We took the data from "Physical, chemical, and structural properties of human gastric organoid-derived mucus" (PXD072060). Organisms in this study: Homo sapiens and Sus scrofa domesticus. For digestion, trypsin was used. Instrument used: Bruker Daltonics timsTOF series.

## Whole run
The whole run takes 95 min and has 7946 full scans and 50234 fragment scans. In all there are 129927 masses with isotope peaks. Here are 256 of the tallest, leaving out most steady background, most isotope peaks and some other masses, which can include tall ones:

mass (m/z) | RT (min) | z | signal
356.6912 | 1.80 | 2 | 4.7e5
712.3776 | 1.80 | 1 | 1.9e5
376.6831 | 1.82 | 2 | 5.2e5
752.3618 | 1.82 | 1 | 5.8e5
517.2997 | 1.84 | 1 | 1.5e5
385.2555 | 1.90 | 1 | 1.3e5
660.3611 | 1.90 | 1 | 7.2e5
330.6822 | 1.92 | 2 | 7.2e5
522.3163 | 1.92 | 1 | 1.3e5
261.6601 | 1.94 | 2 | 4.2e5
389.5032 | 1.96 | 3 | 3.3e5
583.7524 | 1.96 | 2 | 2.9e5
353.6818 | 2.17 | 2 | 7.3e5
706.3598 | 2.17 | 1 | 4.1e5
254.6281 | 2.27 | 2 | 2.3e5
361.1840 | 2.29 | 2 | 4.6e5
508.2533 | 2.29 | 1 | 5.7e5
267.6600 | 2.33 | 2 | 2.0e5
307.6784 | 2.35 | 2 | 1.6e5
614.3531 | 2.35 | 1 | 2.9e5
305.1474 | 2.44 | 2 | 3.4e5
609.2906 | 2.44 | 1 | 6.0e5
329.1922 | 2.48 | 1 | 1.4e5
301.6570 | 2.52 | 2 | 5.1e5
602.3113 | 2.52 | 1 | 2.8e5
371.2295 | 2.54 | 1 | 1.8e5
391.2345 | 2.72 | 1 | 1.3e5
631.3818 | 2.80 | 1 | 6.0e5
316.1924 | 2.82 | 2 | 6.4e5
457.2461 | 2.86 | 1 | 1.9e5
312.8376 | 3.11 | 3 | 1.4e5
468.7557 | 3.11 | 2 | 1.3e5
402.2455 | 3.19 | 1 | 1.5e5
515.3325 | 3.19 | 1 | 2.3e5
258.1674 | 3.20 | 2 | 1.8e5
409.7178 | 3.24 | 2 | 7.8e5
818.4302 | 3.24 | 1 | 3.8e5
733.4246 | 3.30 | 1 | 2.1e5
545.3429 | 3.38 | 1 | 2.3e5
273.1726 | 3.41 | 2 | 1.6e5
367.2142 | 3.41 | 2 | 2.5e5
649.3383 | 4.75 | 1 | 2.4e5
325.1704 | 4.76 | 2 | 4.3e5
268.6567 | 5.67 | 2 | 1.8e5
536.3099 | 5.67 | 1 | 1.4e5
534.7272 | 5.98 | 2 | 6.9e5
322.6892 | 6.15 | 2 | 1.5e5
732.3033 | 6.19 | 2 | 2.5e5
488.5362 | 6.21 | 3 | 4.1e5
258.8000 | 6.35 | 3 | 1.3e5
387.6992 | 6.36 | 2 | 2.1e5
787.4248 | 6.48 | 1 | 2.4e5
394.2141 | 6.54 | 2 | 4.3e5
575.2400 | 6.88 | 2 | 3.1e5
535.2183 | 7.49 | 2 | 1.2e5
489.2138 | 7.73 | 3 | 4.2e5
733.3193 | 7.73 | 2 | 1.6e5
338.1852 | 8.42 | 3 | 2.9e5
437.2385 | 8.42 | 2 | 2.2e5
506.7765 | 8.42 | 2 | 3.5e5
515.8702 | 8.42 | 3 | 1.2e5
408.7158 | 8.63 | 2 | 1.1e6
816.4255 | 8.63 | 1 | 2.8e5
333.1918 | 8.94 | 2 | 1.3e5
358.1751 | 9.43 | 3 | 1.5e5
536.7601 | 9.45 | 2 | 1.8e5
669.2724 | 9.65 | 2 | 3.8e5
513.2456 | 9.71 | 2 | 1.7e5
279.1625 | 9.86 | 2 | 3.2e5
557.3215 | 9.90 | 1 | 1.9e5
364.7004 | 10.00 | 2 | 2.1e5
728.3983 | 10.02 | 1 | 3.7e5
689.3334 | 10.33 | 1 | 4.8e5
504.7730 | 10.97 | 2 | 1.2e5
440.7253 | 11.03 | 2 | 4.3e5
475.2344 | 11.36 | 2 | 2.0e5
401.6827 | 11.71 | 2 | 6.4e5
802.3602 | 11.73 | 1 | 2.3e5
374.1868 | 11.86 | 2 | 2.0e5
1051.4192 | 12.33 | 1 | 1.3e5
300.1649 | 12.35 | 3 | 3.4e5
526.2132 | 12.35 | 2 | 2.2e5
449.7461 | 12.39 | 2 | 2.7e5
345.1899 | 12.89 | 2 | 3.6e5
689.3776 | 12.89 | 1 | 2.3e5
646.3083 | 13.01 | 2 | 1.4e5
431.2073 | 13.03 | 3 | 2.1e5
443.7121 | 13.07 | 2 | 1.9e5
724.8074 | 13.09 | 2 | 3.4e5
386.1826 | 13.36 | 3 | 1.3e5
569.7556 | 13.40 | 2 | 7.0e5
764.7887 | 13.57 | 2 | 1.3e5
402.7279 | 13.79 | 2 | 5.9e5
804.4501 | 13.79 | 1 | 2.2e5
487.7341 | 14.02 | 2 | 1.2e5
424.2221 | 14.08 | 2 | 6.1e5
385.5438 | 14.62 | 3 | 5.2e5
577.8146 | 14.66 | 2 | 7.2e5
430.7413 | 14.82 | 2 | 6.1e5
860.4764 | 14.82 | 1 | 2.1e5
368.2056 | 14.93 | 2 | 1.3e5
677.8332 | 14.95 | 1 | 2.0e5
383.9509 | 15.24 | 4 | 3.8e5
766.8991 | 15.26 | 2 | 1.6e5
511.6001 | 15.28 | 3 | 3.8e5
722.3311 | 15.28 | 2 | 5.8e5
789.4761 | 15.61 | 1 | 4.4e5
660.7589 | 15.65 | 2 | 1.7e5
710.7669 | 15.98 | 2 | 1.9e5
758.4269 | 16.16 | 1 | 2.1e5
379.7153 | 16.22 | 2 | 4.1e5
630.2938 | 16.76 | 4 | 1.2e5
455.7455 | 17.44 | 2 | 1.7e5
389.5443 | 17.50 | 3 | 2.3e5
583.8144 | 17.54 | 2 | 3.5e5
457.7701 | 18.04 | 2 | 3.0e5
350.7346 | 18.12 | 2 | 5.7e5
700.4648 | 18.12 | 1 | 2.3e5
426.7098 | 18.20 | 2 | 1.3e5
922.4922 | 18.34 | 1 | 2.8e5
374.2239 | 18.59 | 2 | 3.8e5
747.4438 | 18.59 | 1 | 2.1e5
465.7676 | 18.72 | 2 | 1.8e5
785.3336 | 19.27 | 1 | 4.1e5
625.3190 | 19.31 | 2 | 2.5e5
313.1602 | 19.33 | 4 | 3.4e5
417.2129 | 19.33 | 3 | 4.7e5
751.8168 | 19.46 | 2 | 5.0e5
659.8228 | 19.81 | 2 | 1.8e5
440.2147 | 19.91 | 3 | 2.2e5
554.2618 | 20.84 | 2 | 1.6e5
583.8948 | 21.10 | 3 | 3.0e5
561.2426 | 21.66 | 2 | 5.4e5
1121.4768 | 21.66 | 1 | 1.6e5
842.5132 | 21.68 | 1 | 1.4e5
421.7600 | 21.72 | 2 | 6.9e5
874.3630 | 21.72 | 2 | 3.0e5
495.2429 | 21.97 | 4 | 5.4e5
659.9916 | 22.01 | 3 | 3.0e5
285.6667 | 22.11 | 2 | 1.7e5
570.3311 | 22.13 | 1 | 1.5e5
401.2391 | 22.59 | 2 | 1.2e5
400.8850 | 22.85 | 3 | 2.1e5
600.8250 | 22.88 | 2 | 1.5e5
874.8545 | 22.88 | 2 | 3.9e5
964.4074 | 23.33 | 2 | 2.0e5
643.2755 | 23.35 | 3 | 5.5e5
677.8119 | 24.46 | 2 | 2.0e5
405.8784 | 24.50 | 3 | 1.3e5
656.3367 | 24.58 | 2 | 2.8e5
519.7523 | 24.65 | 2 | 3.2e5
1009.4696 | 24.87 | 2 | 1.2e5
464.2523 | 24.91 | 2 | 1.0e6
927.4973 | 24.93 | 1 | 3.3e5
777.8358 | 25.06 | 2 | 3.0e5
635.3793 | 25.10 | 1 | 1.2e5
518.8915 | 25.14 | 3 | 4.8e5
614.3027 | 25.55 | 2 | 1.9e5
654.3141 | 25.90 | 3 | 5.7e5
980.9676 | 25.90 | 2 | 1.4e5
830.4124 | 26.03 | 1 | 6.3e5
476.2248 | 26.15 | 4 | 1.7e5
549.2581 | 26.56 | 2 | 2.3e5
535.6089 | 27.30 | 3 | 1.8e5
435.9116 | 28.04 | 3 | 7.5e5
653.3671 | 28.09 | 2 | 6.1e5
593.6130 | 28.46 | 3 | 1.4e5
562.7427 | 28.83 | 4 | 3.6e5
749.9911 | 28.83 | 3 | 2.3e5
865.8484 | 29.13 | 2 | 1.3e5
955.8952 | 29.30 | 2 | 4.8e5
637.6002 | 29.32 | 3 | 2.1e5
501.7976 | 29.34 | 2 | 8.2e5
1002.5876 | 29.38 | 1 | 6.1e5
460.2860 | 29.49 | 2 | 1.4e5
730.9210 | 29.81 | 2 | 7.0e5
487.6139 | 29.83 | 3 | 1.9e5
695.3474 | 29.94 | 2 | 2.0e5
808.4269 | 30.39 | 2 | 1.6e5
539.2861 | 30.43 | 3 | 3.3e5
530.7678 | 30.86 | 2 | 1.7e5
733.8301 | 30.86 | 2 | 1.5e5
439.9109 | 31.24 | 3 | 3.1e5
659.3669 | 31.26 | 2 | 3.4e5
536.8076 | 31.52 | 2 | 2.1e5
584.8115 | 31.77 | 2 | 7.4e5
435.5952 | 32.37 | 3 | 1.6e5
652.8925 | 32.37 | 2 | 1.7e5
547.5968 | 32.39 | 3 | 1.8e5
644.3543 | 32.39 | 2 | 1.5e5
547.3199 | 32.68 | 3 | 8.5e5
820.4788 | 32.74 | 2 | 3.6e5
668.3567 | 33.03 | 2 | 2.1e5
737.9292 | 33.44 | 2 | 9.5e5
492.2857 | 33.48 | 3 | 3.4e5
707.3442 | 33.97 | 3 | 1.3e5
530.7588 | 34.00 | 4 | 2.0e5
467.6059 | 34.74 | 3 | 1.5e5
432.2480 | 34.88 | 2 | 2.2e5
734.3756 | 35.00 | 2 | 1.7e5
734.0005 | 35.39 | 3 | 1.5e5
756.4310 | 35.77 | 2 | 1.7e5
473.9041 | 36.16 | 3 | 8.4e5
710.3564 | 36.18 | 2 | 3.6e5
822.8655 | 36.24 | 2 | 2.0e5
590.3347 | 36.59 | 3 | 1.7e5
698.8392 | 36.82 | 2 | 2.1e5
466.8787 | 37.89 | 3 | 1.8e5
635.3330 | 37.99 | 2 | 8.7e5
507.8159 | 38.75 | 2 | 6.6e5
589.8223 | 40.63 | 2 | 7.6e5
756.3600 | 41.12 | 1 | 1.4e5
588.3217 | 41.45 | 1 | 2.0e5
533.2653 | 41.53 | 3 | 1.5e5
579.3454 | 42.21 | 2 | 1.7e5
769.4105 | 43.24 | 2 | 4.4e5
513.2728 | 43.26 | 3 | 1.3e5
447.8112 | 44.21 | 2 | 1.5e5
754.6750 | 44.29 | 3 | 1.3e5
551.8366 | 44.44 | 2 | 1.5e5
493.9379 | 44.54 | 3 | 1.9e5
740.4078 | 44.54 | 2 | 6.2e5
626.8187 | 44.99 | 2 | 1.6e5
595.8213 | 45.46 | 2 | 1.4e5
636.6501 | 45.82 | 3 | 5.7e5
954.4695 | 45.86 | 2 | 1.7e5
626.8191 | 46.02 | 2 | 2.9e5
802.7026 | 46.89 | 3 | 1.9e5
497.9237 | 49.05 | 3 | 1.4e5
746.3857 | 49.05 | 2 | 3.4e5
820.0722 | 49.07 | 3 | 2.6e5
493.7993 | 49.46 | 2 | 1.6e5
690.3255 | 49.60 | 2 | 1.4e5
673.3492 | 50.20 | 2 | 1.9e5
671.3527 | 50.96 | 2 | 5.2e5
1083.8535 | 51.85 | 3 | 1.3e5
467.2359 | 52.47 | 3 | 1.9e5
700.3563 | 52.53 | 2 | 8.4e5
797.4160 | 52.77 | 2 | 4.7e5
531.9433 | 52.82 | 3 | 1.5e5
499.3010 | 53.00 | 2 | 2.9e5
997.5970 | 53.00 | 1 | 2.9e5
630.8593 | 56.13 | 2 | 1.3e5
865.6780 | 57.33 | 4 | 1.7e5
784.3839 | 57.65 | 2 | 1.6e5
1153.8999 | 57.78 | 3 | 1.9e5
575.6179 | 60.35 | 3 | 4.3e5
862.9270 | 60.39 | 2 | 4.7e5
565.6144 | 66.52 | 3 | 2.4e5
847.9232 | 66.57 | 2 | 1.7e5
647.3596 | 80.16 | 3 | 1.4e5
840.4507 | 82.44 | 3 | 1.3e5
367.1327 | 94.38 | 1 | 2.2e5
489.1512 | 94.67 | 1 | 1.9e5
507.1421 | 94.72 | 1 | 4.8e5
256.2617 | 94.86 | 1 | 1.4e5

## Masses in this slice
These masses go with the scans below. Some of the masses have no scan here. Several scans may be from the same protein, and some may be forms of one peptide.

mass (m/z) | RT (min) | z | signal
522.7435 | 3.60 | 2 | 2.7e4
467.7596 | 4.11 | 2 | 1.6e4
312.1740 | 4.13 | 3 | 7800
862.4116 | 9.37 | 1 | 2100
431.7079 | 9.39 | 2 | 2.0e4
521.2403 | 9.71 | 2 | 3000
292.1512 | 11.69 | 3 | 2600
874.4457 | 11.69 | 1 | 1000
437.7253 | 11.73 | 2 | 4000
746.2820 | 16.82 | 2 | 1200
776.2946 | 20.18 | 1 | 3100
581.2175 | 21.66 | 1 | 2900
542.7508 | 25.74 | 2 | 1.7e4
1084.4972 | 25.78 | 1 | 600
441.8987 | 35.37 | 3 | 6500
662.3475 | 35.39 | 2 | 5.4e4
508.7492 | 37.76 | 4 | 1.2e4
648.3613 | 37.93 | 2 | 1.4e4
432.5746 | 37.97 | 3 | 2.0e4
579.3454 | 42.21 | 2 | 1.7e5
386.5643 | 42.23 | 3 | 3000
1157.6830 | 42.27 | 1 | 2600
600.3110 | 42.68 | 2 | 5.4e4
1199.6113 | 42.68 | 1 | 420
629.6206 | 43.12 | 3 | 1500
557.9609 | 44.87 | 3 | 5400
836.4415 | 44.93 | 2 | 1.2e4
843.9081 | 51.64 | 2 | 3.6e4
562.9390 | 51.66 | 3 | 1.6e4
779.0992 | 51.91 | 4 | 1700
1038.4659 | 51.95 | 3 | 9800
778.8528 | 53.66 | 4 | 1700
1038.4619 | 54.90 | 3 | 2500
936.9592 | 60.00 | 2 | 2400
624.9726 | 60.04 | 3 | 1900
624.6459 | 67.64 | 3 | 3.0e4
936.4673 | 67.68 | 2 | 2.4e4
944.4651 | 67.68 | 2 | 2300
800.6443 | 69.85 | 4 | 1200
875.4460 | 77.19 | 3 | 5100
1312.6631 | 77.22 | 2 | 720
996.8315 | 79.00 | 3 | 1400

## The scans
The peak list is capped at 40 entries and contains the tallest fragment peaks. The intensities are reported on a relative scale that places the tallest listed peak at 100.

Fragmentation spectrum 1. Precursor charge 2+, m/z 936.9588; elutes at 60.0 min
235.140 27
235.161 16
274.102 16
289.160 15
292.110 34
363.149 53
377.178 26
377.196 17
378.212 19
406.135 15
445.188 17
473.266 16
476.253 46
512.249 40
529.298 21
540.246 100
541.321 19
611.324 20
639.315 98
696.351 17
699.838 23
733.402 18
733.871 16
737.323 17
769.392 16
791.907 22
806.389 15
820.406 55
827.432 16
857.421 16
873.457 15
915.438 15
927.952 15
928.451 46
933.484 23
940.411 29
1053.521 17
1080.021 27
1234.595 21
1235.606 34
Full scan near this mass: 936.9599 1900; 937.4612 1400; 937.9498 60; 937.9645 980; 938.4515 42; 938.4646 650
Top hit: VYNYVDWIKDTIAAN[Deamidated]S - leaning
Source protein: Trypsin-2 (PRSS2, P07478) (or a close relative), if the peptide is right
Fragment annotation: [(235.14, "a2"), (274.10, "y3-H2O"), (292.11, "y3"), (363.15, "y4"), (377.18, "b3"), (512.25, "a4"), (540.25, "b4"), (639.32, "b5"), (737.32, "b6-NH3"), (820.41, "y8"), (927.95, "precursor-H2O^2+"), (928.45, "precursor-NH3^2+"), (933.48, "y9"), (940.41, "b7"), (1053.52, "b8"), (1234.60, "y11")]

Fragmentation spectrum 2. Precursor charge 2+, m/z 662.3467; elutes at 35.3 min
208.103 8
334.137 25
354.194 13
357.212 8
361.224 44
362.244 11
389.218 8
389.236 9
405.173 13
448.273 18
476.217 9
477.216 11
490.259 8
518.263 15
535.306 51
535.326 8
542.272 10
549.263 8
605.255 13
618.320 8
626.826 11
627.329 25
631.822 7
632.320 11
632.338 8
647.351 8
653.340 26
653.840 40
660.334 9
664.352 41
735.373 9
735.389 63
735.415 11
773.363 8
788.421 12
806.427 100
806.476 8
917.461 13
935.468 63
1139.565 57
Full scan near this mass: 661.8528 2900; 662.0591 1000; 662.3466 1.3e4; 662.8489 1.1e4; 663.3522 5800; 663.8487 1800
Top hit: ALGFEAAESSLTK - confident
Source protein: BPI fold-containing family B member 1 (BPIFB1, Q8TDL5)
Fragment annotation: [(361.22, "a4"), (389.22, "b4"), (448.27, "y4"), (518.26, "b5"), (535.31, "y5"), (626.83, "y12^2+"), (632.34, "a7"), (653.34, "precursor-H2O^2+"), (653.84, "precursor-H2O^2+ M+1"), (660.33, "b7"), (664.35, "y6"), (735.39, "y7"), (788.42, "y8-H2O"), (806.43, "y8"), (917.46, "y9-H2O"), (935.47, "y9"), (1139.57, "y11")]

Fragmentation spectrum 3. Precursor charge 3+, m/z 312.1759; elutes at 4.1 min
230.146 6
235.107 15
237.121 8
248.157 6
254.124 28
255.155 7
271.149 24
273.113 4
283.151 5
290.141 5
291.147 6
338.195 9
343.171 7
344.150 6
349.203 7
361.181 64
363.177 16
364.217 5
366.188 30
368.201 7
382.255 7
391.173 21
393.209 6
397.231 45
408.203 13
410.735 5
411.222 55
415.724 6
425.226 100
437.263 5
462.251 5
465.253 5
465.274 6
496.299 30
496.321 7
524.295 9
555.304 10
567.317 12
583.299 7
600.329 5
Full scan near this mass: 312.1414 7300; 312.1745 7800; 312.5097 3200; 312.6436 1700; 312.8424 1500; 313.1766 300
Top hit: NRPGVYTK - confident
Source protein: Trypsin-2 (PRSS2, P07478) (or a close relative)
Fragment annotation: [(230.15, "y2-H2O"), (248.16, "y2"), (254.12, "b2-NH3"), (271.15, "b2"), (368.20, "b3"), (393.21, "y3-H2O"), (397.23, "a4"), (408.20, "b4-NH3"), (410.74, "y7^2+"), (411.22, "y3"), (425.23, "b4"), (496.30, "a5"), (524.30, "b5"), (567.32, "y5")]

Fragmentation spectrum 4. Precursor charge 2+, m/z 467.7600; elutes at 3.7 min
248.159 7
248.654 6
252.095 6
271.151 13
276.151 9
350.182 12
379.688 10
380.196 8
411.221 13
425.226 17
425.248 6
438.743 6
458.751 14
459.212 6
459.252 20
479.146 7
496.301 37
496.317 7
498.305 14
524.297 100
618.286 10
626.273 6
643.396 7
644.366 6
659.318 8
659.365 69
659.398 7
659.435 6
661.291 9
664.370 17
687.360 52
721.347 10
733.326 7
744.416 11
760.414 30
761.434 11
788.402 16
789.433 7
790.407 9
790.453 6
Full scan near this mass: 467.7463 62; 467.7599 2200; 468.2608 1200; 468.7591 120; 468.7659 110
Same neutral mass as scan 3, at another charge and at about the same time. Recurring here: that scan's b2, b4, b5, y2 and y3.
Top hit: NRPGVYTK - confident
Source protein: Trypsin-2 (PRSS2, P07478) (or a close relative)
Fragment annotation: [(248.16, "y2"), (271.15, "b2"), (411.22, "y3"), (425.23, "b4"), (458.75, "precursor-H2O^2+"), (459.25, "precursor-NH3^2+"), (496.30, "a5"), (524.30, "b5"), (659.37, "a6"), (664.37, "y6"), (687.36, "b6"), (760.41, "a7"), (788.40, "b7")]

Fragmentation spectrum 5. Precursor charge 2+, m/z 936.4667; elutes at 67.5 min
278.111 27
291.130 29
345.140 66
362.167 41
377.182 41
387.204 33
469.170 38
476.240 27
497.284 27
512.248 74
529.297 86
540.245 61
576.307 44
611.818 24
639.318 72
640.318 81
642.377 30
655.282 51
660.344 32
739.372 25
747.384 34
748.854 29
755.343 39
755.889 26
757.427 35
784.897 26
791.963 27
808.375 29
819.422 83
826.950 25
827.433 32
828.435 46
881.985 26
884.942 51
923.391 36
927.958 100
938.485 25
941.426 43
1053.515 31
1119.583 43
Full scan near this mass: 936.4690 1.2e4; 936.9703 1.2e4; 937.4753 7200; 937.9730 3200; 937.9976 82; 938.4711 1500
Top hit: VYNYVDWIKDTIAANS - fairly confident
Source protein: Trypsin-2 (PRSS2, P07478) (or a close relative)
Fragment annotation: [(291.13, "y3"), (345.14, "y4-NH3"), (362.17, "y4"), (377.18, "b3"), (512.25, "a4"), (540.25, "b4"), (576.31, "y6"), (639.32, "b5"), (739.37, "y13-H2O^2+"), (755.89, "b12^2+"), (819.42, "y8"), (923.39, "b7-NH3"), (927.96, "precursor-NH3^2+"), (1053.52, "b8")]

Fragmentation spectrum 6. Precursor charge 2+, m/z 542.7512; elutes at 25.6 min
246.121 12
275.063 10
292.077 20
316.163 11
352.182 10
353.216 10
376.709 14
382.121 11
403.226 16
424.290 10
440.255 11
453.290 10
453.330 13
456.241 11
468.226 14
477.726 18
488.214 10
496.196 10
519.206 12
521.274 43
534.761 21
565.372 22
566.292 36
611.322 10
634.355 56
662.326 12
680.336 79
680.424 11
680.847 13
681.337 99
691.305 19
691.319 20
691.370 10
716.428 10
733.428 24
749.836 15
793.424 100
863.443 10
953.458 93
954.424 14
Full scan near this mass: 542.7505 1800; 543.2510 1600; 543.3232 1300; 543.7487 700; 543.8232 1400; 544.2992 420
Top hit: MC[Carbamidomethyl]LNYEVR - confident
Source protein: Mucin-5AC (MUC5AC, P98088)
Fragment annotation: [(292.08, "b2"), (403.23, "y3"), (468.23, "y7-H2O^2+"), (519.21, "b4"), (566.29, "y4"), (662.33, "y5-H2O"), (680.34, "y5"), (793.42, "y6"), (953.46, "y7")]

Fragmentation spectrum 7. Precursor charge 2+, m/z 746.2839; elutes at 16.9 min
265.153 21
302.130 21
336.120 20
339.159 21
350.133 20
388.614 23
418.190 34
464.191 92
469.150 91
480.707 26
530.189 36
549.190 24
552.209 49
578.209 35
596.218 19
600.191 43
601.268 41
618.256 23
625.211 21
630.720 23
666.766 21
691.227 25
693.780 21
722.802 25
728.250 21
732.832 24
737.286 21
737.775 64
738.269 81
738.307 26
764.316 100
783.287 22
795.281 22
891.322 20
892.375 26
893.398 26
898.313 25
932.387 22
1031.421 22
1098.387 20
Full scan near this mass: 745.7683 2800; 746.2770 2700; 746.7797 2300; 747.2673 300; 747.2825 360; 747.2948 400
Top hit: C[Pyro-carbamidomethyl]PNNMQYHEC[Carbamidomethyl]R - tentative
Source protein: Mucin-5AC (MUC5AC, P98088), if the peptide is right
Fragment annotation: [(464.19, "y3"), (469.15, "b4"), (600.19, "b5"), (728.25, "b6"), (737.78, "precursor-NH3^2+"), (764.32, "y5"), (892.38, "y6")]

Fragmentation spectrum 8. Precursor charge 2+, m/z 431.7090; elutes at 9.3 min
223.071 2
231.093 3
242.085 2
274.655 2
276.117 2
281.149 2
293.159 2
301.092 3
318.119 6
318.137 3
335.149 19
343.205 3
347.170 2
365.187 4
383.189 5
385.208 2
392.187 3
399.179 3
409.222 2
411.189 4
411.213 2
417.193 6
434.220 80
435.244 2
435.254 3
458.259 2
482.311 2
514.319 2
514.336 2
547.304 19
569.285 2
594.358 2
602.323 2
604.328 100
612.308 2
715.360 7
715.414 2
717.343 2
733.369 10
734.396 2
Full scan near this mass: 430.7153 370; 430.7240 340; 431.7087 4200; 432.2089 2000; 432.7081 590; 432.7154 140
Top hit: EEGLVC[Carbamidomethyl]R - confident
Source protein: Mucin-5AC (MUC5AC, P98088)
Fragment annotation: [(335.15, "y2"), (411.19, "b4-H2O"), (417.19, "y3-NH3"), (434.22, "y3"), (547.30, "y4"), (604.33, "y5"), (715.36, "y6-H2O"), (733.37, "y6")]

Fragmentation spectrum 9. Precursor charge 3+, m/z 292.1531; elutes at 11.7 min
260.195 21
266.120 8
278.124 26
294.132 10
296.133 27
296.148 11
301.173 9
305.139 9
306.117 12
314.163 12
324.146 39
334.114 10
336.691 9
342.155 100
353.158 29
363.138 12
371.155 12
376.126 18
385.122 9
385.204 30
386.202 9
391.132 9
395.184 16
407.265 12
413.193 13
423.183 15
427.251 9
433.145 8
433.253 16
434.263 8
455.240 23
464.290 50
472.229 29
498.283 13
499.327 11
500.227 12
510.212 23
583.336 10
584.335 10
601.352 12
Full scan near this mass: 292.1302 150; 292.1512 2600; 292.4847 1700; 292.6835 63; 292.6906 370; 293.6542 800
Top hit: DSAHGFLK - confident
Source protein: Serotransferrin (TF, P02787)
Fragment annotation: [(260.20, "y2"), (301.17, "y5^2+"), (336.69, "y6^2+"), (407.27, "y3"), (464.29, "y4"), (601.35, "y5")]

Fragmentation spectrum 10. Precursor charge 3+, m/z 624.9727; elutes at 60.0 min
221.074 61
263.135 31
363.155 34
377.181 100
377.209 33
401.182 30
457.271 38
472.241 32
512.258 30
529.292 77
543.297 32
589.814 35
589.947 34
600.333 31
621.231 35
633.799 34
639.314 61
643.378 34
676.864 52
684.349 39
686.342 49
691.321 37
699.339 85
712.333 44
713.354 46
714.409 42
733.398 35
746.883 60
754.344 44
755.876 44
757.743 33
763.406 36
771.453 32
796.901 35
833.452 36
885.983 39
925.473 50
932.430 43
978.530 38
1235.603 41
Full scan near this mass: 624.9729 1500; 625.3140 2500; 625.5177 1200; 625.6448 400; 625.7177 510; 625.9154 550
Against scan 5, the neutral mass is about 0.98 Da heavier. The peaks in common include scan 5's b3, b5 and b12^2+.
Top hit: VYNYVDWIKDTIAAN[Deamidated]S - leaning
Source protein: Trypsin-2 (PRSS2, P07478) (or a close relative), if the peptide is right
Fragment annotation: [(221.07, "y2"), (263.14, "b2"), (363.16, "y4"), (377.18, "b3"), (401.18, "int(VDW)"), (639.31, "b5"), (699.34, "b11^2+"), (746.88, "b12-H2O^2+"), (754.34, "b6"), (755.88, "b12^2+")]

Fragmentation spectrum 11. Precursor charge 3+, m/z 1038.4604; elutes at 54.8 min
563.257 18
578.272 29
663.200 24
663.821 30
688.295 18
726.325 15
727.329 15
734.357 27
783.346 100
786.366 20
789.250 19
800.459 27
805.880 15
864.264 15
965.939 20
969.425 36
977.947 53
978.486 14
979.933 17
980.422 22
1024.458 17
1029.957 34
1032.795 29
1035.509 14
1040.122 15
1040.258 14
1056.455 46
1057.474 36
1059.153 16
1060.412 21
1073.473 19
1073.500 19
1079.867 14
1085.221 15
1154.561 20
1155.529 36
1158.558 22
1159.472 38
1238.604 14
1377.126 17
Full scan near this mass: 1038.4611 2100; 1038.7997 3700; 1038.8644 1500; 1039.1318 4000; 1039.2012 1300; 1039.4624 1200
Top hit: DSC[Carbamidomethyl]QGDSGGPVVSN[Deamidated]GELQGIVSWGYGC[Carbamidomethyl]AQK - leaning; else DSC[Carbamidomethyl]QGDSGGPVVSNGELQ[Deamidated]GIVSWGYGC[Carbamidomethyl]AQK - doubtful
Localization is not certain.
Source protein: Trypsin-2 (PRSS2, P07478)
Fragment annotation, assuming the first: [(563.26, "y5"), (578.27, "y10^2+"), (663.20, "b6"), (726.33, "y6"), (783.35, "y7"), (789.25, "b8-H2O"), (864.26, "b9"), (969.43, "y8"), (977.95, "y18^2+"), (1032.80, "precursor-NH3^3+"), (1056.46, "y9"), (1060.41, "b11"), (1155.53, "y10"), (1159.47, "b12")]

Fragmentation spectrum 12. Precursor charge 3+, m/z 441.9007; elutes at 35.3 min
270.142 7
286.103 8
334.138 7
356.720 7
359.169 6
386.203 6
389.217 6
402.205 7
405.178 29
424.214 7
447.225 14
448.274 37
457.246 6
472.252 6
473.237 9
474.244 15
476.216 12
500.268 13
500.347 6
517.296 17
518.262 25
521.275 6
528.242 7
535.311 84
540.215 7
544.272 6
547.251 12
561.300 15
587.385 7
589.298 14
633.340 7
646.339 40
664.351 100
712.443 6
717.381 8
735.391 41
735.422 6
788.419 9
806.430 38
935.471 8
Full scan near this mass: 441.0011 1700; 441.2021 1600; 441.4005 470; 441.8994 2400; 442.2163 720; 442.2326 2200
The same neutral mass as scan 2, at another charge and at about the same time. The peaks in common include that scan's b4, b5, y4, y5, y6, y7, y8 and y9.
Top hit: ALGFEAAESSLTK - confident
Source protein: BPI fold-containing family B member 1 (BPIFB1, Q8TDL5)
Fragment annotation: [(334.14, "int(GFE)"), (389.22, "b4"), (405.18, "int(GFEA)"), (447.23, "int(LGFE)"), (448.27, "y4"), (517.30, "y5-H2O"), (518.26, "b5"), (535.31, "y5"), (561.30, "a6"), (589.30, "b6"), (646.34, "y6-H2O"), (664.35, "y6"), (717.38, "y7-H2O"), (735.39, "y7"), (788.42, "y8-H2O"), (806.43, "y8"), (935.47, "y9")]

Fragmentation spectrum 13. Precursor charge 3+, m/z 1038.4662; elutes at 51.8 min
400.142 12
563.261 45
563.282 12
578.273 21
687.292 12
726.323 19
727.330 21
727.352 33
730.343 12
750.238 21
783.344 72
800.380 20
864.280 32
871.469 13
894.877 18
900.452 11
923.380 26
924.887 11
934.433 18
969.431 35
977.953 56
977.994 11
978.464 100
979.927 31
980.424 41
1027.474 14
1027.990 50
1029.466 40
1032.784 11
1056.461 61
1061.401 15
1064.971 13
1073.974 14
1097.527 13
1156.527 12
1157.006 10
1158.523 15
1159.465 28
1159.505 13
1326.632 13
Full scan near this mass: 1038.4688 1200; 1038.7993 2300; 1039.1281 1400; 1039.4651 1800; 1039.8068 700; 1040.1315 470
Top hit: DSC[Carbamidomethyl]QGDSGGPVVSN[Deamidated]GELQGIVSWGYGC[Carbamidomethyl]AQK - leaning
Source protein: Trypsin-2 (PRSS2, P07478), if the peptide is right
Fragment annotation: [(563.26, "y5"), (578.27, "y10^2+"), (726.32, "y6"), (727.35, "y13^2+"), (750.24, "b7"), (783.34, "y7"), (864.28, "b9"), (934.43, "y17^2+"), (969.43, "y8"), (977.95, "y18^2+"), (1027.47, "y19^2+"), (1032.78, "precursor-NH3^3+"), (1056.46, "y9"), (1159.47, "b12")]

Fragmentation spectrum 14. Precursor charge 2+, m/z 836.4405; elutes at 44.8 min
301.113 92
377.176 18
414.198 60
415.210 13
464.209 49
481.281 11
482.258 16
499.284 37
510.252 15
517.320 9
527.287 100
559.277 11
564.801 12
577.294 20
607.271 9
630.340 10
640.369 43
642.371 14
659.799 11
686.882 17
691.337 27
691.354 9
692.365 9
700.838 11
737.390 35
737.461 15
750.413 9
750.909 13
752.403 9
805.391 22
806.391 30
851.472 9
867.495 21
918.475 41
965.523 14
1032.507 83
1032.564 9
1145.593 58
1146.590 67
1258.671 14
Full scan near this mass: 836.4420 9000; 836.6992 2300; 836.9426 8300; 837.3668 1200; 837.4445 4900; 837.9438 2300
Top hit: GDQLILNLNNISSDR - confident
Source protein: BPI fold-containing family B member 1 (BPIFB1, Q8TDL5)
Fragment annotation: [(301.11, "b3"), (377.18, "y3"), (414.20, "b4"), (464.21, "y4"), (499.28, "a5"), (510.25, "b5-NH3"), (527.29, "b5"), (559.28, "y5-H2O"), (577.29, "y5"), (640.37, "b6"), (691.34, "y6"), (737.39, "b7-NH3"), (750.41, "y13^2+"), (750.91, "y13^2+ M+1"), (805.39, "y7"), (867.50, "b8"), (918.48, "y8"), (1032.51, "y9"), (1145.59, "y10"), (1146.59, "y10 M+1"), (1258.67, "y11")]

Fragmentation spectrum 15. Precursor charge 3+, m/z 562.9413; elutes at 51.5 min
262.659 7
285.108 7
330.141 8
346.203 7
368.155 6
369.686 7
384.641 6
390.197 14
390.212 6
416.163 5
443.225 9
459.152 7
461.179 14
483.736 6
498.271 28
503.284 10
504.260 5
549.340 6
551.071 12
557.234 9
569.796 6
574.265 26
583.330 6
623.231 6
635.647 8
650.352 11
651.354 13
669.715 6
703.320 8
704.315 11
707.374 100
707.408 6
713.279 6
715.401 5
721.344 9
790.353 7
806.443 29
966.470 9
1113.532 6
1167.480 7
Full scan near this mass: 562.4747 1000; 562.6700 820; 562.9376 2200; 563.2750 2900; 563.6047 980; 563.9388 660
Top hit: ITNNMFC[Carbamidomethyl]VGFLEGGK - confident
Source protein: Trypsin-2 (PRSS2, P07478)
Fragment annotation: [(330.14, "int(TNN)"), (390.20, "y4"), (443.23, "b4"), (461.18, "int(TNNM)"), (483.74, "y9^2+"), (503.28, "y5"), (557.23, "b5-NH3"), (574.27, "b5"), (650.35, "y6"), (703.32, "b6-H2O"), (704.32, "b6-NH3"), (707.37, "y7"), (721.34, "b6"), (806.44, "y8"), (966.47, "y9"), (1113.53, "y10"), (1167.48, "b10-NH3")]

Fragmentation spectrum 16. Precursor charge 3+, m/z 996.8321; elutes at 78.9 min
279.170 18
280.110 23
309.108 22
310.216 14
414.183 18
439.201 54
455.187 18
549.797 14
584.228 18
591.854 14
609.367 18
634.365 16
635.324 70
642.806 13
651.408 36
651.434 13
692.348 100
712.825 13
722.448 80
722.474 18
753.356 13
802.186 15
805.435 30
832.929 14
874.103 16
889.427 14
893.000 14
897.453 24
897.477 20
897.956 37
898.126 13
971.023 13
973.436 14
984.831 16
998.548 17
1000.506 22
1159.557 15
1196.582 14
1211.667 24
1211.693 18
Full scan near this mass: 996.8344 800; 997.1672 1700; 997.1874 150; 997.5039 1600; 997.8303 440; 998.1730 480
Top hit: LPIVDIAPYDIGGPDQEFGADIGPVC[Carbamidomethyl]FL - fairly confident
Source protein: Collagen type III alpha 1 chain (COL3A1, A0A8D2BLC3, Sus scrofa)
Fragment annotation: [(279.17, "y2"), (310.22, "int(PIV)"), (414.18, "int(GPVC[Carbamidomethyl])"), (439.20, "y3"), (609.37, "int(PIVDIA)"), (635.32, "y5"), (651.41, "b6"), (692.35, "y6"), (722.45, "b7"), (805.44, "y7")]

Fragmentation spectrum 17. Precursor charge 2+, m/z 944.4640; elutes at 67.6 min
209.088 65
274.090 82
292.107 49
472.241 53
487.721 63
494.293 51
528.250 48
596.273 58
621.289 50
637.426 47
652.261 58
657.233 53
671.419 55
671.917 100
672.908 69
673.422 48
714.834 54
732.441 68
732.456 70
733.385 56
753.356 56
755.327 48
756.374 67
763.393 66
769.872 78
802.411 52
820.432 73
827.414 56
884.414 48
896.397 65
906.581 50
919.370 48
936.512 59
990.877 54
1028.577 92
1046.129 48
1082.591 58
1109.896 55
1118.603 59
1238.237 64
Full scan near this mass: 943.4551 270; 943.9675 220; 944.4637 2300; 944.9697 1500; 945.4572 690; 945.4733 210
Top hit: VYNYVDW[Oxidation]IKDTIAANS - doubtful; else SHLRPASLC[Carbamidomethyl]QANGAYSR - doubtful
More than one sequence is compatible with the scan.
Source protein: Trypsin-2 (PRSS2, P07478) (or a close relative), if the peptide is right
Fragment annotation, assuming the first: [(756.37, "y13^2+")]

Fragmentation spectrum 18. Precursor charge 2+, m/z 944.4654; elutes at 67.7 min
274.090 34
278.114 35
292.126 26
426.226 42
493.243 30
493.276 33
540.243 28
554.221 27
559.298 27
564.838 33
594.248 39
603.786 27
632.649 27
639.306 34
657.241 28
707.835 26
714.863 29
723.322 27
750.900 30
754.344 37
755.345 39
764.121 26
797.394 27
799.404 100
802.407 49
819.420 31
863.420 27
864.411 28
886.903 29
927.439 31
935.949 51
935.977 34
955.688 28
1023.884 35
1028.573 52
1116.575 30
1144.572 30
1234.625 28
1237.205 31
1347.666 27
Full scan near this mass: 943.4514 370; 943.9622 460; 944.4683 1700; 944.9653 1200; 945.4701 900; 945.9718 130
Top hit: VYNYVDW[Oxidation]IKDTIAANS - tentative
Source protein: Trypsin-2 (PRSS2, P07478) (or a close relative), if the peptide is right
Fragment annotation: [(540.24, "b4"), (639.31, "b5"), (754.34, "b6"), (799.40, "b13^2+"), (802.41, "y8-NH3"), (819.42, "y8"), (935.95, "precursor-NH3^2+"), (1116.58, "y10-H2O")]

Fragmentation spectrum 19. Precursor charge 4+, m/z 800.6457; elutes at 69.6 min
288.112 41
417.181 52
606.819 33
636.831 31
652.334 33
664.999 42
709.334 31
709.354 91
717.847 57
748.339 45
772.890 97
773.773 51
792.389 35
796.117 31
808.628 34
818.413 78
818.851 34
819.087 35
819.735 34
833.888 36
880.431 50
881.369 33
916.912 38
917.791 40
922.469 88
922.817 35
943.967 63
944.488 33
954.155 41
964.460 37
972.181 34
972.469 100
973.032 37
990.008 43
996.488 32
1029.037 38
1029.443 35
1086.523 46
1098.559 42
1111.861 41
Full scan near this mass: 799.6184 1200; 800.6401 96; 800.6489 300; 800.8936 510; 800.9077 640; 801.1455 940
Top hit: AESFPNTPLADLGQDVIC[Carbamidomethyl]SHTEGLIC[Carbamidomethyl]LNK - tentative
Source protein: Mucin-5AC (MUC5AC, P98088), if the peptide is right
Fragment annotation: [(417.18, "b4-H2O"), (772.89, "y13^2+"), (818.41, "y22^3+"), (922.47, "y25^3+"), (943.97, "y16^2+"), (972.47, "y17^2+"), (1029.04, "y18^2+"), (1086.52, "y19^2+")]

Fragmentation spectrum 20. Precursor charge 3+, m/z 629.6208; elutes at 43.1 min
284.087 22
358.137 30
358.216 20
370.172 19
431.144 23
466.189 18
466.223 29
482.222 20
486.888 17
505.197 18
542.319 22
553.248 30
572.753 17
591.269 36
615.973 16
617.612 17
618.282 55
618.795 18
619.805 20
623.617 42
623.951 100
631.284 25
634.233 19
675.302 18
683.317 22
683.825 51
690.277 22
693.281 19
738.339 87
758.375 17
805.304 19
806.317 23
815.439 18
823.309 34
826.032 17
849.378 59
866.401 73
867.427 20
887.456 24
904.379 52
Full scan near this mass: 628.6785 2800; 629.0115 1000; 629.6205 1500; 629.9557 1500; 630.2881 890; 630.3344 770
Top hit: QTYEEGDVVQFFC[Carbamidomethyl]HK - fairly confident
Source protein: Coagulation factor XIII B chain (F13B, A0A8D1X7X4, Sus scrofa)
Fragment annotation: [(431.14, "int(EEGD)"), (505.20, "b4-NH3"), (553.25, "y13^3+"), (591.27, "y4"), (618.80, "y10^2+"), (623.62, "precursor-H2O^3+"), (634.23, "b5-NH3"), (683.32, "y11^2+"), (690.28, "b6-H2O"), (738.34, "y5"), (805.30, "b7-H2O"), (823.31, "b7"), (849.38, "y6-NH3"), (866.40, "y6")]

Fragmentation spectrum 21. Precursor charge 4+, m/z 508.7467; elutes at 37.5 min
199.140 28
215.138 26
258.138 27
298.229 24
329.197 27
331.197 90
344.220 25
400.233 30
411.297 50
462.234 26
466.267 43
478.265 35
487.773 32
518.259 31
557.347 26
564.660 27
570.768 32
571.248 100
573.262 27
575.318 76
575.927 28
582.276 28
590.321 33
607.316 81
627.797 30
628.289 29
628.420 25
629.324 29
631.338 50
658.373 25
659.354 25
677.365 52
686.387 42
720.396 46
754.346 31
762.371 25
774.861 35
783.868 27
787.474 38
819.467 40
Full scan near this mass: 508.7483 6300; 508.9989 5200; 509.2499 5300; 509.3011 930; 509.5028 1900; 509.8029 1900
Top hit: GDVFTLDTAENLC[Carbamidomethyl]HYFK picked at isotope +2 - tentative
Source protein: Leucine-rich repeat- and IQ domain-containing protein 1 (LRRIQ1, Q96JM4), if the peptide is right
Fragment annotation: [(582.28, "y9-H2O^2+"), (754.35, "y5")]

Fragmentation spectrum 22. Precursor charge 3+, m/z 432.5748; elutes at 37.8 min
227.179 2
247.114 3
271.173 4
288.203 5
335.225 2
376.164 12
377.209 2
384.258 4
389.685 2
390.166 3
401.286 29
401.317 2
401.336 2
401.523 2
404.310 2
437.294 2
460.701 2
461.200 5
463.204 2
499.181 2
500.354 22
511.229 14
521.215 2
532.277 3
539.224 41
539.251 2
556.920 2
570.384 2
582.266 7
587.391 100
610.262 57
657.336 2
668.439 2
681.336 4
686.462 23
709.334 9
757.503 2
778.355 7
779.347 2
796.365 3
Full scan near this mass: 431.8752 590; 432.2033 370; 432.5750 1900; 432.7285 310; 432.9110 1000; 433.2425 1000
Top hit: [Gln->pyro-Glu]-QQNNAAVKIQAK - fairly confident
Source protein: Leucine-rich repeat- and IQ domain-containing protein 1 (LRRIQ1, Q96JM4)
Fragment annotation: [(511.23, "a5"), (521.22, "b5-H2O"), (539.22, "b5"), (582.27, "a6"), (587.39, "y5"), (610.26, "b6"), (681.34, "a7"), (686.46, "y6"), (709.33, "b7"), (757.50, "y7")]

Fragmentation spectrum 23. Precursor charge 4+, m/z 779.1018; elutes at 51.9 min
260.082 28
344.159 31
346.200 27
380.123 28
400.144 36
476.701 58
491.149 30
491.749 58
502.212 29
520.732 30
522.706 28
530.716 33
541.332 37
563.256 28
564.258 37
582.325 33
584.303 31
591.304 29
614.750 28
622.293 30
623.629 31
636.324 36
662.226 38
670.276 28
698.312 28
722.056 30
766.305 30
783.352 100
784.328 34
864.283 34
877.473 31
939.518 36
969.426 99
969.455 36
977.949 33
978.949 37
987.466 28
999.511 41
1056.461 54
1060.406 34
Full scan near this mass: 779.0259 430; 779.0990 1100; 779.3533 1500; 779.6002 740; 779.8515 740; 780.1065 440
Top hit: DSC[Carbamidomethyl]QGDSGGPVVSN[Deamidated]GELQGIVSWGYGC[Carbamidomethyl]AQK - tentative; else DSC[Carbamidomethyl]QGDSGGPVVSNGELQGIVSWGYGC[Carbamidomethyl]AQK picked at isotope +1 - doubtful
Source protein: Trypsin-2 (PRSS2, P07478)
Fragment annotation, assuming the first: [(476.70, "y8-NH3^2+"), (491.15, "b4"), (563.26, "y5"), (766.31, "y7-NH3"), (783.35, "y7"), (864.28, "b9"), (969.43, "y8"), (977.95, "y18^2+"), (1056.46, "y9"), (1060.41, "b11")]

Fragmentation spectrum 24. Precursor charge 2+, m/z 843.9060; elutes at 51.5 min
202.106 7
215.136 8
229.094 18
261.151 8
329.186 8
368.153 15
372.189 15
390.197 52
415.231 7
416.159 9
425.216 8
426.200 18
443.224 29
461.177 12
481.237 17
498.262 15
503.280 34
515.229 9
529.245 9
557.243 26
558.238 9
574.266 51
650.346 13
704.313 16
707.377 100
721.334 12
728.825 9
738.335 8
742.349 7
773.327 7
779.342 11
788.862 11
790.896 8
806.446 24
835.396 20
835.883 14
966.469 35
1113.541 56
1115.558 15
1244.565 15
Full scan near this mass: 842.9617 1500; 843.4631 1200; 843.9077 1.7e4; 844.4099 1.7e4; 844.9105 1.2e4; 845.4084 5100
The same neutral mass as scan 15, in a different charge state and at about the same time. Shared peaks include scan 15's b6, y4, y5, y6, y7, y8, y9 and y10.
Top hit: ITNNMFC[Carbamidomethyl]VGFLEGGK - confident
Source protein: Trypsin-2 (PRSS2, P07478)
Fragment annotation: [(215.14, "b2"), (229.09, "int(NN)"), (261.15, "y3"), (329.19, "b3"), (372.19, "y4-H2O"), (390.20, "y4"), (415.23, "a4"), (425.22, "b4-H2O"), (426.20, "b4-NH3"), (443.22, "b4"), (461.18, "int(TNNM)"), (503.28, "y5"), (557.24, "b5-NH3"), (574.27, "b5"), (650.35, "y6"), (704.31, "b6-NH3"), (707.38, "y7"), (721.33, "b6"), (806.45, "y8"), (835.40, "precursor-NH3^2+"), (966.47, "y9"), (1113.54, "y10"), (1244.57, "y11")]

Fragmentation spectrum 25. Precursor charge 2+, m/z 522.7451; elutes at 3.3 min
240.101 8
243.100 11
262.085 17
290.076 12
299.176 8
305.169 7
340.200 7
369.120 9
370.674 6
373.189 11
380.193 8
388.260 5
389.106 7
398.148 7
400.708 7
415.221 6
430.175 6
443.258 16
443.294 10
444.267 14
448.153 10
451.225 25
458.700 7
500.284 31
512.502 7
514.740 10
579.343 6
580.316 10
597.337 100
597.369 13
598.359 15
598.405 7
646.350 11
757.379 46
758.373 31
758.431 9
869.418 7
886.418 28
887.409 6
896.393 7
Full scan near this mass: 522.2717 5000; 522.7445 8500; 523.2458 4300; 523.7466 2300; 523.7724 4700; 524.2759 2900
Top hit: unidentified

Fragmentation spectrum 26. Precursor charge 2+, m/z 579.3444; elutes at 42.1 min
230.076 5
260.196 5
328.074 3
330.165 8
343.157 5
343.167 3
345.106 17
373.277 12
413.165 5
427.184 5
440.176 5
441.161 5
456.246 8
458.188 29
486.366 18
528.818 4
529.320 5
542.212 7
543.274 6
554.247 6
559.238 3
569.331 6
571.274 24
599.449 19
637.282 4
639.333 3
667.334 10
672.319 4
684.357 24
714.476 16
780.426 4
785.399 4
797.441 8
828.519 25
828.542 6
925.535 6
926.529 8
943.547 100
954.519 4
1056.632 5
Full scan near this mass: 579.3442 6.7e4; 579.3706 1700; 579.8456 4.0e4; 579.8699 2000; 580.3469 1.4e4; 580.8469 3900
Top hit: TLDNDILLIK - confident
Source protein: Trypsin-2 (PRSS2, P07478)
Fragment annotation: [(230.08, "int(DN)"), (260.20, "y2"), (330.17, "b3"), (345.11, "int(DND)"), (373.28, "y3"), (427.18, "b4-NH3"), (456.25, "int(NDIL)"), (458.19, "int(LDND)"), (486.37, "y4"), (528.82, "y9^2+"), (542.21, "b5-NH3"), (559.24, "b5"), (599.45, "y5"), (672.32, "b6"), (714.48, "y6"), (785.40, "b7"), (828.52, "y7"), (925.54, "y8-H2O"), (926.53, "y8-NH3"), (943.55, "y8"), (1056.63, "y9")]

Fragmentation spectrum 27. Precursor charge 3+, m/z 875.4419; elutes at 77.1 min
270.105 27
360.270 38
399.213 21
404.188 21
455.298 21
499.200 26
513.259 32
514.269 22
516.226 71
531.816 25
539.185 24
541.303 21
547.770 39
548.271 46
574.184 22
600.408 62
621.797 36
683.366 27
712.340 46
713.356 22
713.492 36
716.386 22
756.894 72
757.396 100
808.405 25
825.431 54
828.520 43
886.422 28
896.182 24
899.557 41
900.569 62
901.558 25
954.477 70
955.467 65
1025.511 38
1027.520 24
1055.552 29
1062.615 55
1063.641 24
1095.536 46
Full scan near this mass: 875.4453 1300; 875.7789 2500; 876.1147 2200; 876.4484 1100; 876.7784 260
Top hit: NQLC[Carbamidomethyl]PVIEASFN[Deamidated]GMYADLLQLVK - fairly confident
Source protein: BPI fold-containing family B member 1 (BPIFB1, Q8TDL5)
Fragment annotation: [(499.20, "b4-NH3"), (516.23, "b4"), (531.82, "y9^2+"), (600.41, "y5"), (683.37, "y12^2+"), (712.34, "b6"), (713.49, "y6"), (756.89, "y13^2+"), (757.40, "y13^2+ M+1"), (808.41, "b7-NH3"), (825.43, "b7"), (828.52, "y7"), (899.56, "y8"), (954.48, "b8"), (1025.51, "b9"), (1062.62, "y9")]

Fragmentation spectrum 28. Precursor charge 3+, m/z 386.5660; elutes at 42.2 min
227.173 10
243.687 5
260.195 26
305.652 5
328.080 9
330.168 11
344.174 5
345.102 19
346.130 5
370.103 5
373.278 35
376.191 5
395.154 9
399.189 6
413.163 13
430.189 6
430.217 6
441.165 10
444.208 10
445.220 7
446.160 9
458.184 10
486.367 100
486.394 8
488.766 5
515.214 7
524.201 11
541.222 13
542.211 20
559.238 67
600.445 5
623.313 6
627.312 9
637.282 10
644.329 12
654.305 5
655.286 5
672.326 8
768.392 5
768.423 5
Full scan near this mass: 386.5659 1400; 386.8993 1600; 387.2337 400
Same neutral mass as scan 26, at another charge and at about the same time. Shared peaks include scan 26's b3, b5, b6, y2, y3 and y4.
Top hit: TLDNDILLIK - confident
Source protein: Trypsin-2 (PRSS2, P07478)
Fragment annotation: [(243.69, "y4^2+"), (260.20, "y2"), (330.17, "b3"), (373.28, "y3"), (444.21, "b4"), (486.37, "y4"), (541.22, "b5-H2O"), (542.21, "b5-NH3"), (559.24, "b5"), (644.33, "a6"), (654.31, "b6-H2O"), (655.29, "b6-NH3"), (672.33, "b6"), (768.39, "b7-NH3")]

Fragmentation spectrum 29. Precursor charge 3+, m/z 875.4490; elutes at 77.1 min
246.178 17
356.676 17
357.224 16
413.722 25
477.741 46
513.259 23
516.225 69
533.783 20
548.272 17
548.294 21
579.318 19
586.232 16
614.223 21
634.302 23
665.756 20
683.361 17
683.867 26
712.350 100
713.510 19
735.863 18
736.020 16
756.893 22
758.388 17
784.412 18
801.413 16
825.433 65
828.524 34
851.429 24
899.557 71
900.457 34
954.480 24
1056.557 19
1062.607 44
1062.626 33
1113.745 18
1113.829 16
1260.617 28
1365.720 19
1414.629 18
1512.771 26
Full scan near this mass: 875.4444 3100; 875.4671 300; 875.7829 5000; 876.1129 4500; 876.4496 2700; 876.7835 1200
Same precursor as scan 27 and at about the same time. Shared peaks include scan 27's b6, b7, b8, y7, y8, y9, y12^2+ and y13^2+.
Top hit: NQLC[Carbamidomethyl]PVIEASFN[Deamidated]GMYADLLQLVK - fairly confident
Source protein: BPI fold-containing family B member 1 (BPIFB1, Q8TDL5)
Fragment annotation: [(246.18, "y2"), (516.23, "b4"), (683.36, "y12^2+"), (683.87, "y12^2+ M+1"), (712.35, "b6"), (756.89, "y13^2+"), (825.43, "b7"), (828.52, "y7"), (899.56, "y8"), (900.46, "y16^2+"), (954.48, "b8"), (1062.63, "y9"), (1365.72, "y12"), (1414.63, "b13-NH3"), (1512.77, "y13")]

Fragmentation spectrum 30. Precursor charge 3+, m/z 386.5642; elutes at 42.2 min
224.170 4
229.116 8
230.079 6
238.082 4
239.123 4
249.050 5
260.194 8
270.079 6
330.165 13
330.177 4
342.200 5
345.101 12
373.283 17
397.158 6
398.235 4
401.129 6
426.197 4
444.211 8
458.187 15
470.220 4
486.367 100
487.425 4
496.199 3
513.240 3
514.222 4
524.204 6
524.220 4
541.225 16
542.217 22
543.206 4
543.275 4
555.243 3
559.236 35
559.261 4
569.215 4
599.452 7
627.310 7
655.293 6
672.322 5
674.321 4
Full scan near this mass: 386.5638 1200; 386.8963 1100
Same neutral mass as scan 26, at another charge and at about the same time. Recurring here: that scan's b3, b5, b6, y3, y4 and y5.
Top hit: TLDNDILLIK - confident
Source protein: Trypsin-2 (PRSS2, P07478)
Fragment annotation: [(230.08, "int(DN)"), (330.17, "b3"), (373.28, "y3"), (426.20, "b4-H2O"), (444.21, "b4"), (458.19, "int(LDND)"), (486.37, "y4"), (541.23, "b5-H2O"), (542.22, "b5-NH3"), (559.24, "b5"), (599.45, "y5"), (655.29, "b6-NH3"), (672.32, "b6")]

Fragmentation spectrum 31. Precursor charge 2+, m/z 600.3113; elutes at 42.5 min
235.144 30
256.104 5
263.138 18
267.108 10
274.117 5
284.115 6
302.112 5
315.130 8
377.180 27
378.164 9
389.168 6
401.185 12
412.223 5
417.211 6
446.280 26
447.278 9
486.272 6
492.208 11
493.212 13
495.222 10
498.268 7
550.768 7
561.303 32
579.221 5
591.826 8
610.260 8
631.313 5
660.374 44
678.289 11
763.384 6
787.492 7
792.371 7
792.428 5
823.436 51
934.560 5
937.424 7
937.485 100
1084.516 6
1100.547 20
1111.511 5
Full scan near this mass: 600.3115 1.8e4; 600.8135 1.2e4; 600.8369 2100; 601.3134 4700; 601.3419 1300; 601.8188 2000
Top hit: VYNYVDWIK - confident
Source protein: Trypsin-2 (PRSS2, P07478) (or a close relative)
Fragment annotation: [(235.14, "a2"), (263.14, "b2"), (274.12, "int(DW-CO)"), (302.11, "int(DW)"), (377.18, "b3"), (378.16, "int(YVD)"), (401.19, "int(VDW)"), (412.22, "y6^2+"), (446.28, "y3"), (492.21, "int(NYVD)"), (550.77, "y8^2+"), (561.30, "y4"), (660.37, "y5"), (823.44, "y6"), (937.49, "y7"), (1100.55, "y8")]

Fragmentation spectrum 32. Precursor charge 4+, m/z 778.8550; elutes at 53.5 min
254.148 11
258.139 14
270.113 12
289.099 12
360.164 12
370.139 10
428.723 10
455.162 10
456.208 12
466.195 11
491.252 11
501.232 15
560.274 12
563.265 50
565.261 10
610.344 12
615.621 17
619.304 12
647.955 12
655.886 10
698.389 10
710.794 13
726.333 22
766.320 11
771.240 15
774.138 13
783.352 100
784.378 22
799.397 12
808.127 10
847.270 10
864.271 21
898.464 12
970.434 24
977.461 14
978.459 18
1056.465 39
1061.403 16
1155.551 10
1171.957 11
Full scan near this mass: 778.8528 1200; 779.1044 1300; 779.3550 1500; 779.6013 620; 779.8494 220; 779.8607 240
Top hit: DSC[Carbamidomethyl]QGDSGGPVVSNGELQGIVSWGYGC[Carbamidomethyl]AQK - tentative
Source protein: Trypsin-2 (PRSS2, P07478), if the peptide is right
Fragment annotation: [(289.10, "int(GC[Carbamidomethyl]A)"), (563.27, "y5"), (726.33, "y6"), (766.32, "y7-NH3"), (783.35, "y7"), (847.27, "b9-NH3"), (864.27, "b9"), (977.46, "y18^2+"), (1056.47, "y9"), (1155.55, "y10")]

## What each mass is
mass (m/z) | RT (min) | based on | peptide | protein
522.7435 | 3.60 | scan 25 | unassigned | -
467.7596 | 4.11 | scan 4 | NRPGVYTK | PRSS2 (or a close relative)
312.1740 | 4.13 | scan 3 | NRPGVYTK | PRSS2 (or a close relative)
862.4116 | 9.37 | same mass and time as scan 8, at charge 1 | EEGLVC[Carbamidomethyl]R | MUC5AC
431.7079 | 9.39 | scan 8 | EEGLVC[Carbamidomethyl]R | MUC5AC
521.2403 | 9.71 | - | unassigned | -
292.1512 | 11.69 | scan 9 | DSAHGFLK | TF
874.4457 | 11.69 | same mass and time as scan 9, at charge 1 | DSAHGFLK | TF
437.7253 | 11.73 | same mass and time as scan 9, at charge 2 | DSAHGFLK | TF
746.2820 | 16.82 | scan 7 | C[Pyro-carbamidomethyl]PNNMQYHEC[Carbamidomethyl]R (uncertain) | MUC5AC, if the peptide is right
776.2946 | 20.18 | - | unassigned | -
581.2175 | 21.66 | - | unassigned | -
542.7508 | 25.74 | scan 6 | MC[Carbamidomethyl]LNYEVR | MUC5AC
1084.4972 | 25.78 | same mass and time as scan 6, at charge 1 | MC[Carbamidomethyl]LNYEVR | MUC5AC
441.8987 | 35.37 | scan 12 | ALGFEAAESSLTK | BPIFB1
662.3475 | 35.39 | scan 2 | ALGFEAAESSLTK | BPIFB1
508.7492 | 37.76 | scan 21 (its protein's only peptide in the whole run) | GDVFTLDTAENLC[Carbamidomethyl]HYFK picked at isotope +2 (uncertain) | LRRIQ1, if the peptide is right (rests on one peptide)
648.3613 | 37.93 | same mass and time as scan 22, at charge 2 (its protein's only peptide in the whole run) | [Gln->pyro-Glu]-QQNNAAVKIQAK | LRRIQ1 (rests on one peptide)
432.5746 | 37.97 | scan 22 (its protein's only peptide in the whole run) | [Gln->pyro-Glu]-QQNNAAVKIQAK | LRRIQ1 (rests on one peptide)
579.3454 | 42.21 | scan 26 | TLDNDILLIK | PRSS2
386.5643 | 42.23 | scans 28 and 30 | TLDNDILLIK | PRSS2
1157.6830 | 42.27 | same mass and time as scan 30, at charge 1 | TLDNDILLIK | PRSS2
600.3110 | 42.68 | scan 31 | VYNYVDWIK | PRSS2 (or a close relative)
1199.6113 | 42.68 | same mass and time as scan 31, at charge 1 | VYNYVDWIK | PRSS2 (or a close relative)
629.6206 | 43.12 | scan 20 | QTYEEGDVVQFFC[Carbamidomethyl]HK | F13B
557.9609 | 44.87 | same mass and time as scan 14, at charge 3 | GDQLILNLNNISSDR | BPIFB1
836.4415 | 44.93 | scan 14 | GDQLILNLNNISSDR | BPIFB1
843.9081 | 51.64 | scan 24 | ITNNMFC[Carbamidomethyl]VGFLEGGK | PRSS2
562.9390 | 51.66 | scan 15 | ITNNMFC[Carbamidomethyl]VGFLEGGK | PRSS2
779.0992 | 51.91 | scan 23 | DSC[Carbamidomethyl]QGDSGGPVVSN[Deamidated]GELQGIVSWGYGC[Carbamidomethyl]AQK (modification uncertain) | PRSS2
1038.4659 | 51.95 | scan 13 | DSC[Carbamidomethyl]QGDSGGPVVSN[Deamidated]GELQGIVSWGYGC[Carbamidomethyl]AQK (uncertain) | PRSS2, if the peptide is right
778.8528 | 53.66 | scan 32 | DSC[Carbamidomethyl]QGDSGGPVVSNGELQGIVSWGYGC[Carbamidomethyl]AQK (uncertain) | PRSS2, if the peptide is right
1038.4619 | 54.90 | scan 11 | DSC[Carbamidomethyl]QGDSGGPVVSN[Deamidated]GELQGIVSWGYGC[Carbamidomethyl]AQK (site uncertain) | PRSS2
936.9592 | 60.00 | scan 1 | VYNYVDWIKDTIAAN[Deamidated]S (uncertain) | PRSS2 (or a close relative), if the peptide is right
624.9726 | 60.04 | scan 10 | VYNYVDWIKDTIAAN[Deamidated]S (uncertain) | PRSS2 (or a close relative), if the peptide is right
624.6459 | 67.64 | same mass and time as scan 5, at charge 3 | VYNYVDWIKDTIAANS | PRSS2 (or a close relative)
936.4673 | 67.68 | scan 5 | VYNYVDWIKDTIAANS | PRSS2 (or a close relative)
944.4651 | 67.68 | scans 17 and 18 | VYNYVDW[Oxidation]IKDTIAANS (only a guess) | PRSS2 (or a close relative), if the peptide is right
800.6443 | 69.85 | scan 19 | AESFPNTPLADLGQDVIC[Carbamidomethyl]SHTEGLIC[Carbamidomethyl]LNK (uncertain) | MUC5AC, if the peptide is right
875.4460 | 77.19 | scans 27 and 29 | NQLC[Carbamidomethyl]PVIEASFN[Deamidated]GMYADLLQLVK | BPIFB1
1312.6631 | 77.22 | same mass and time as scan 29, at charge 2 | NQLC[Carbamidomethyl]PVIEASFN[Deamidated]GMYADLLQLVK | BPIFB1
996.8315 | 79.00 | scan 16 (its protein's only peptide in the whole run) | LPIVDIAPYDIGGPDQEFGADIGPVC[Carbamidomethyl]FL | COL3A1 (rests on one peptide)

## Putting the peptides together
- Scans 2, 12, 14, 27 and 29: 3 peptides of BPI fold-containing family B member 1 (BPIFB1, Q8TDL5). These scans cover residues 198-220, 392-406 and 453-465 of its 484 residues.
- Scans 3, 4, 5, 11, 15, 23, 24, 26, 28, 30 and 31: 6 peptides of Trypsin-2 (PRSS2, P07478). These scans cover residues 103-112 and 179-247 of its 247 residues. 3 of the peptides could also come from a close relative. Scans 1, 10, 13, 17, 18 and 32 may belong here too.
- Scans 6 and 8: 2 peptides of Mucin-5AC (MUC5AC, P98088). These scans cover residues 1814-1820 and 1830-1837 of its 5654 residues. Scans 7 and 19 may belong here too.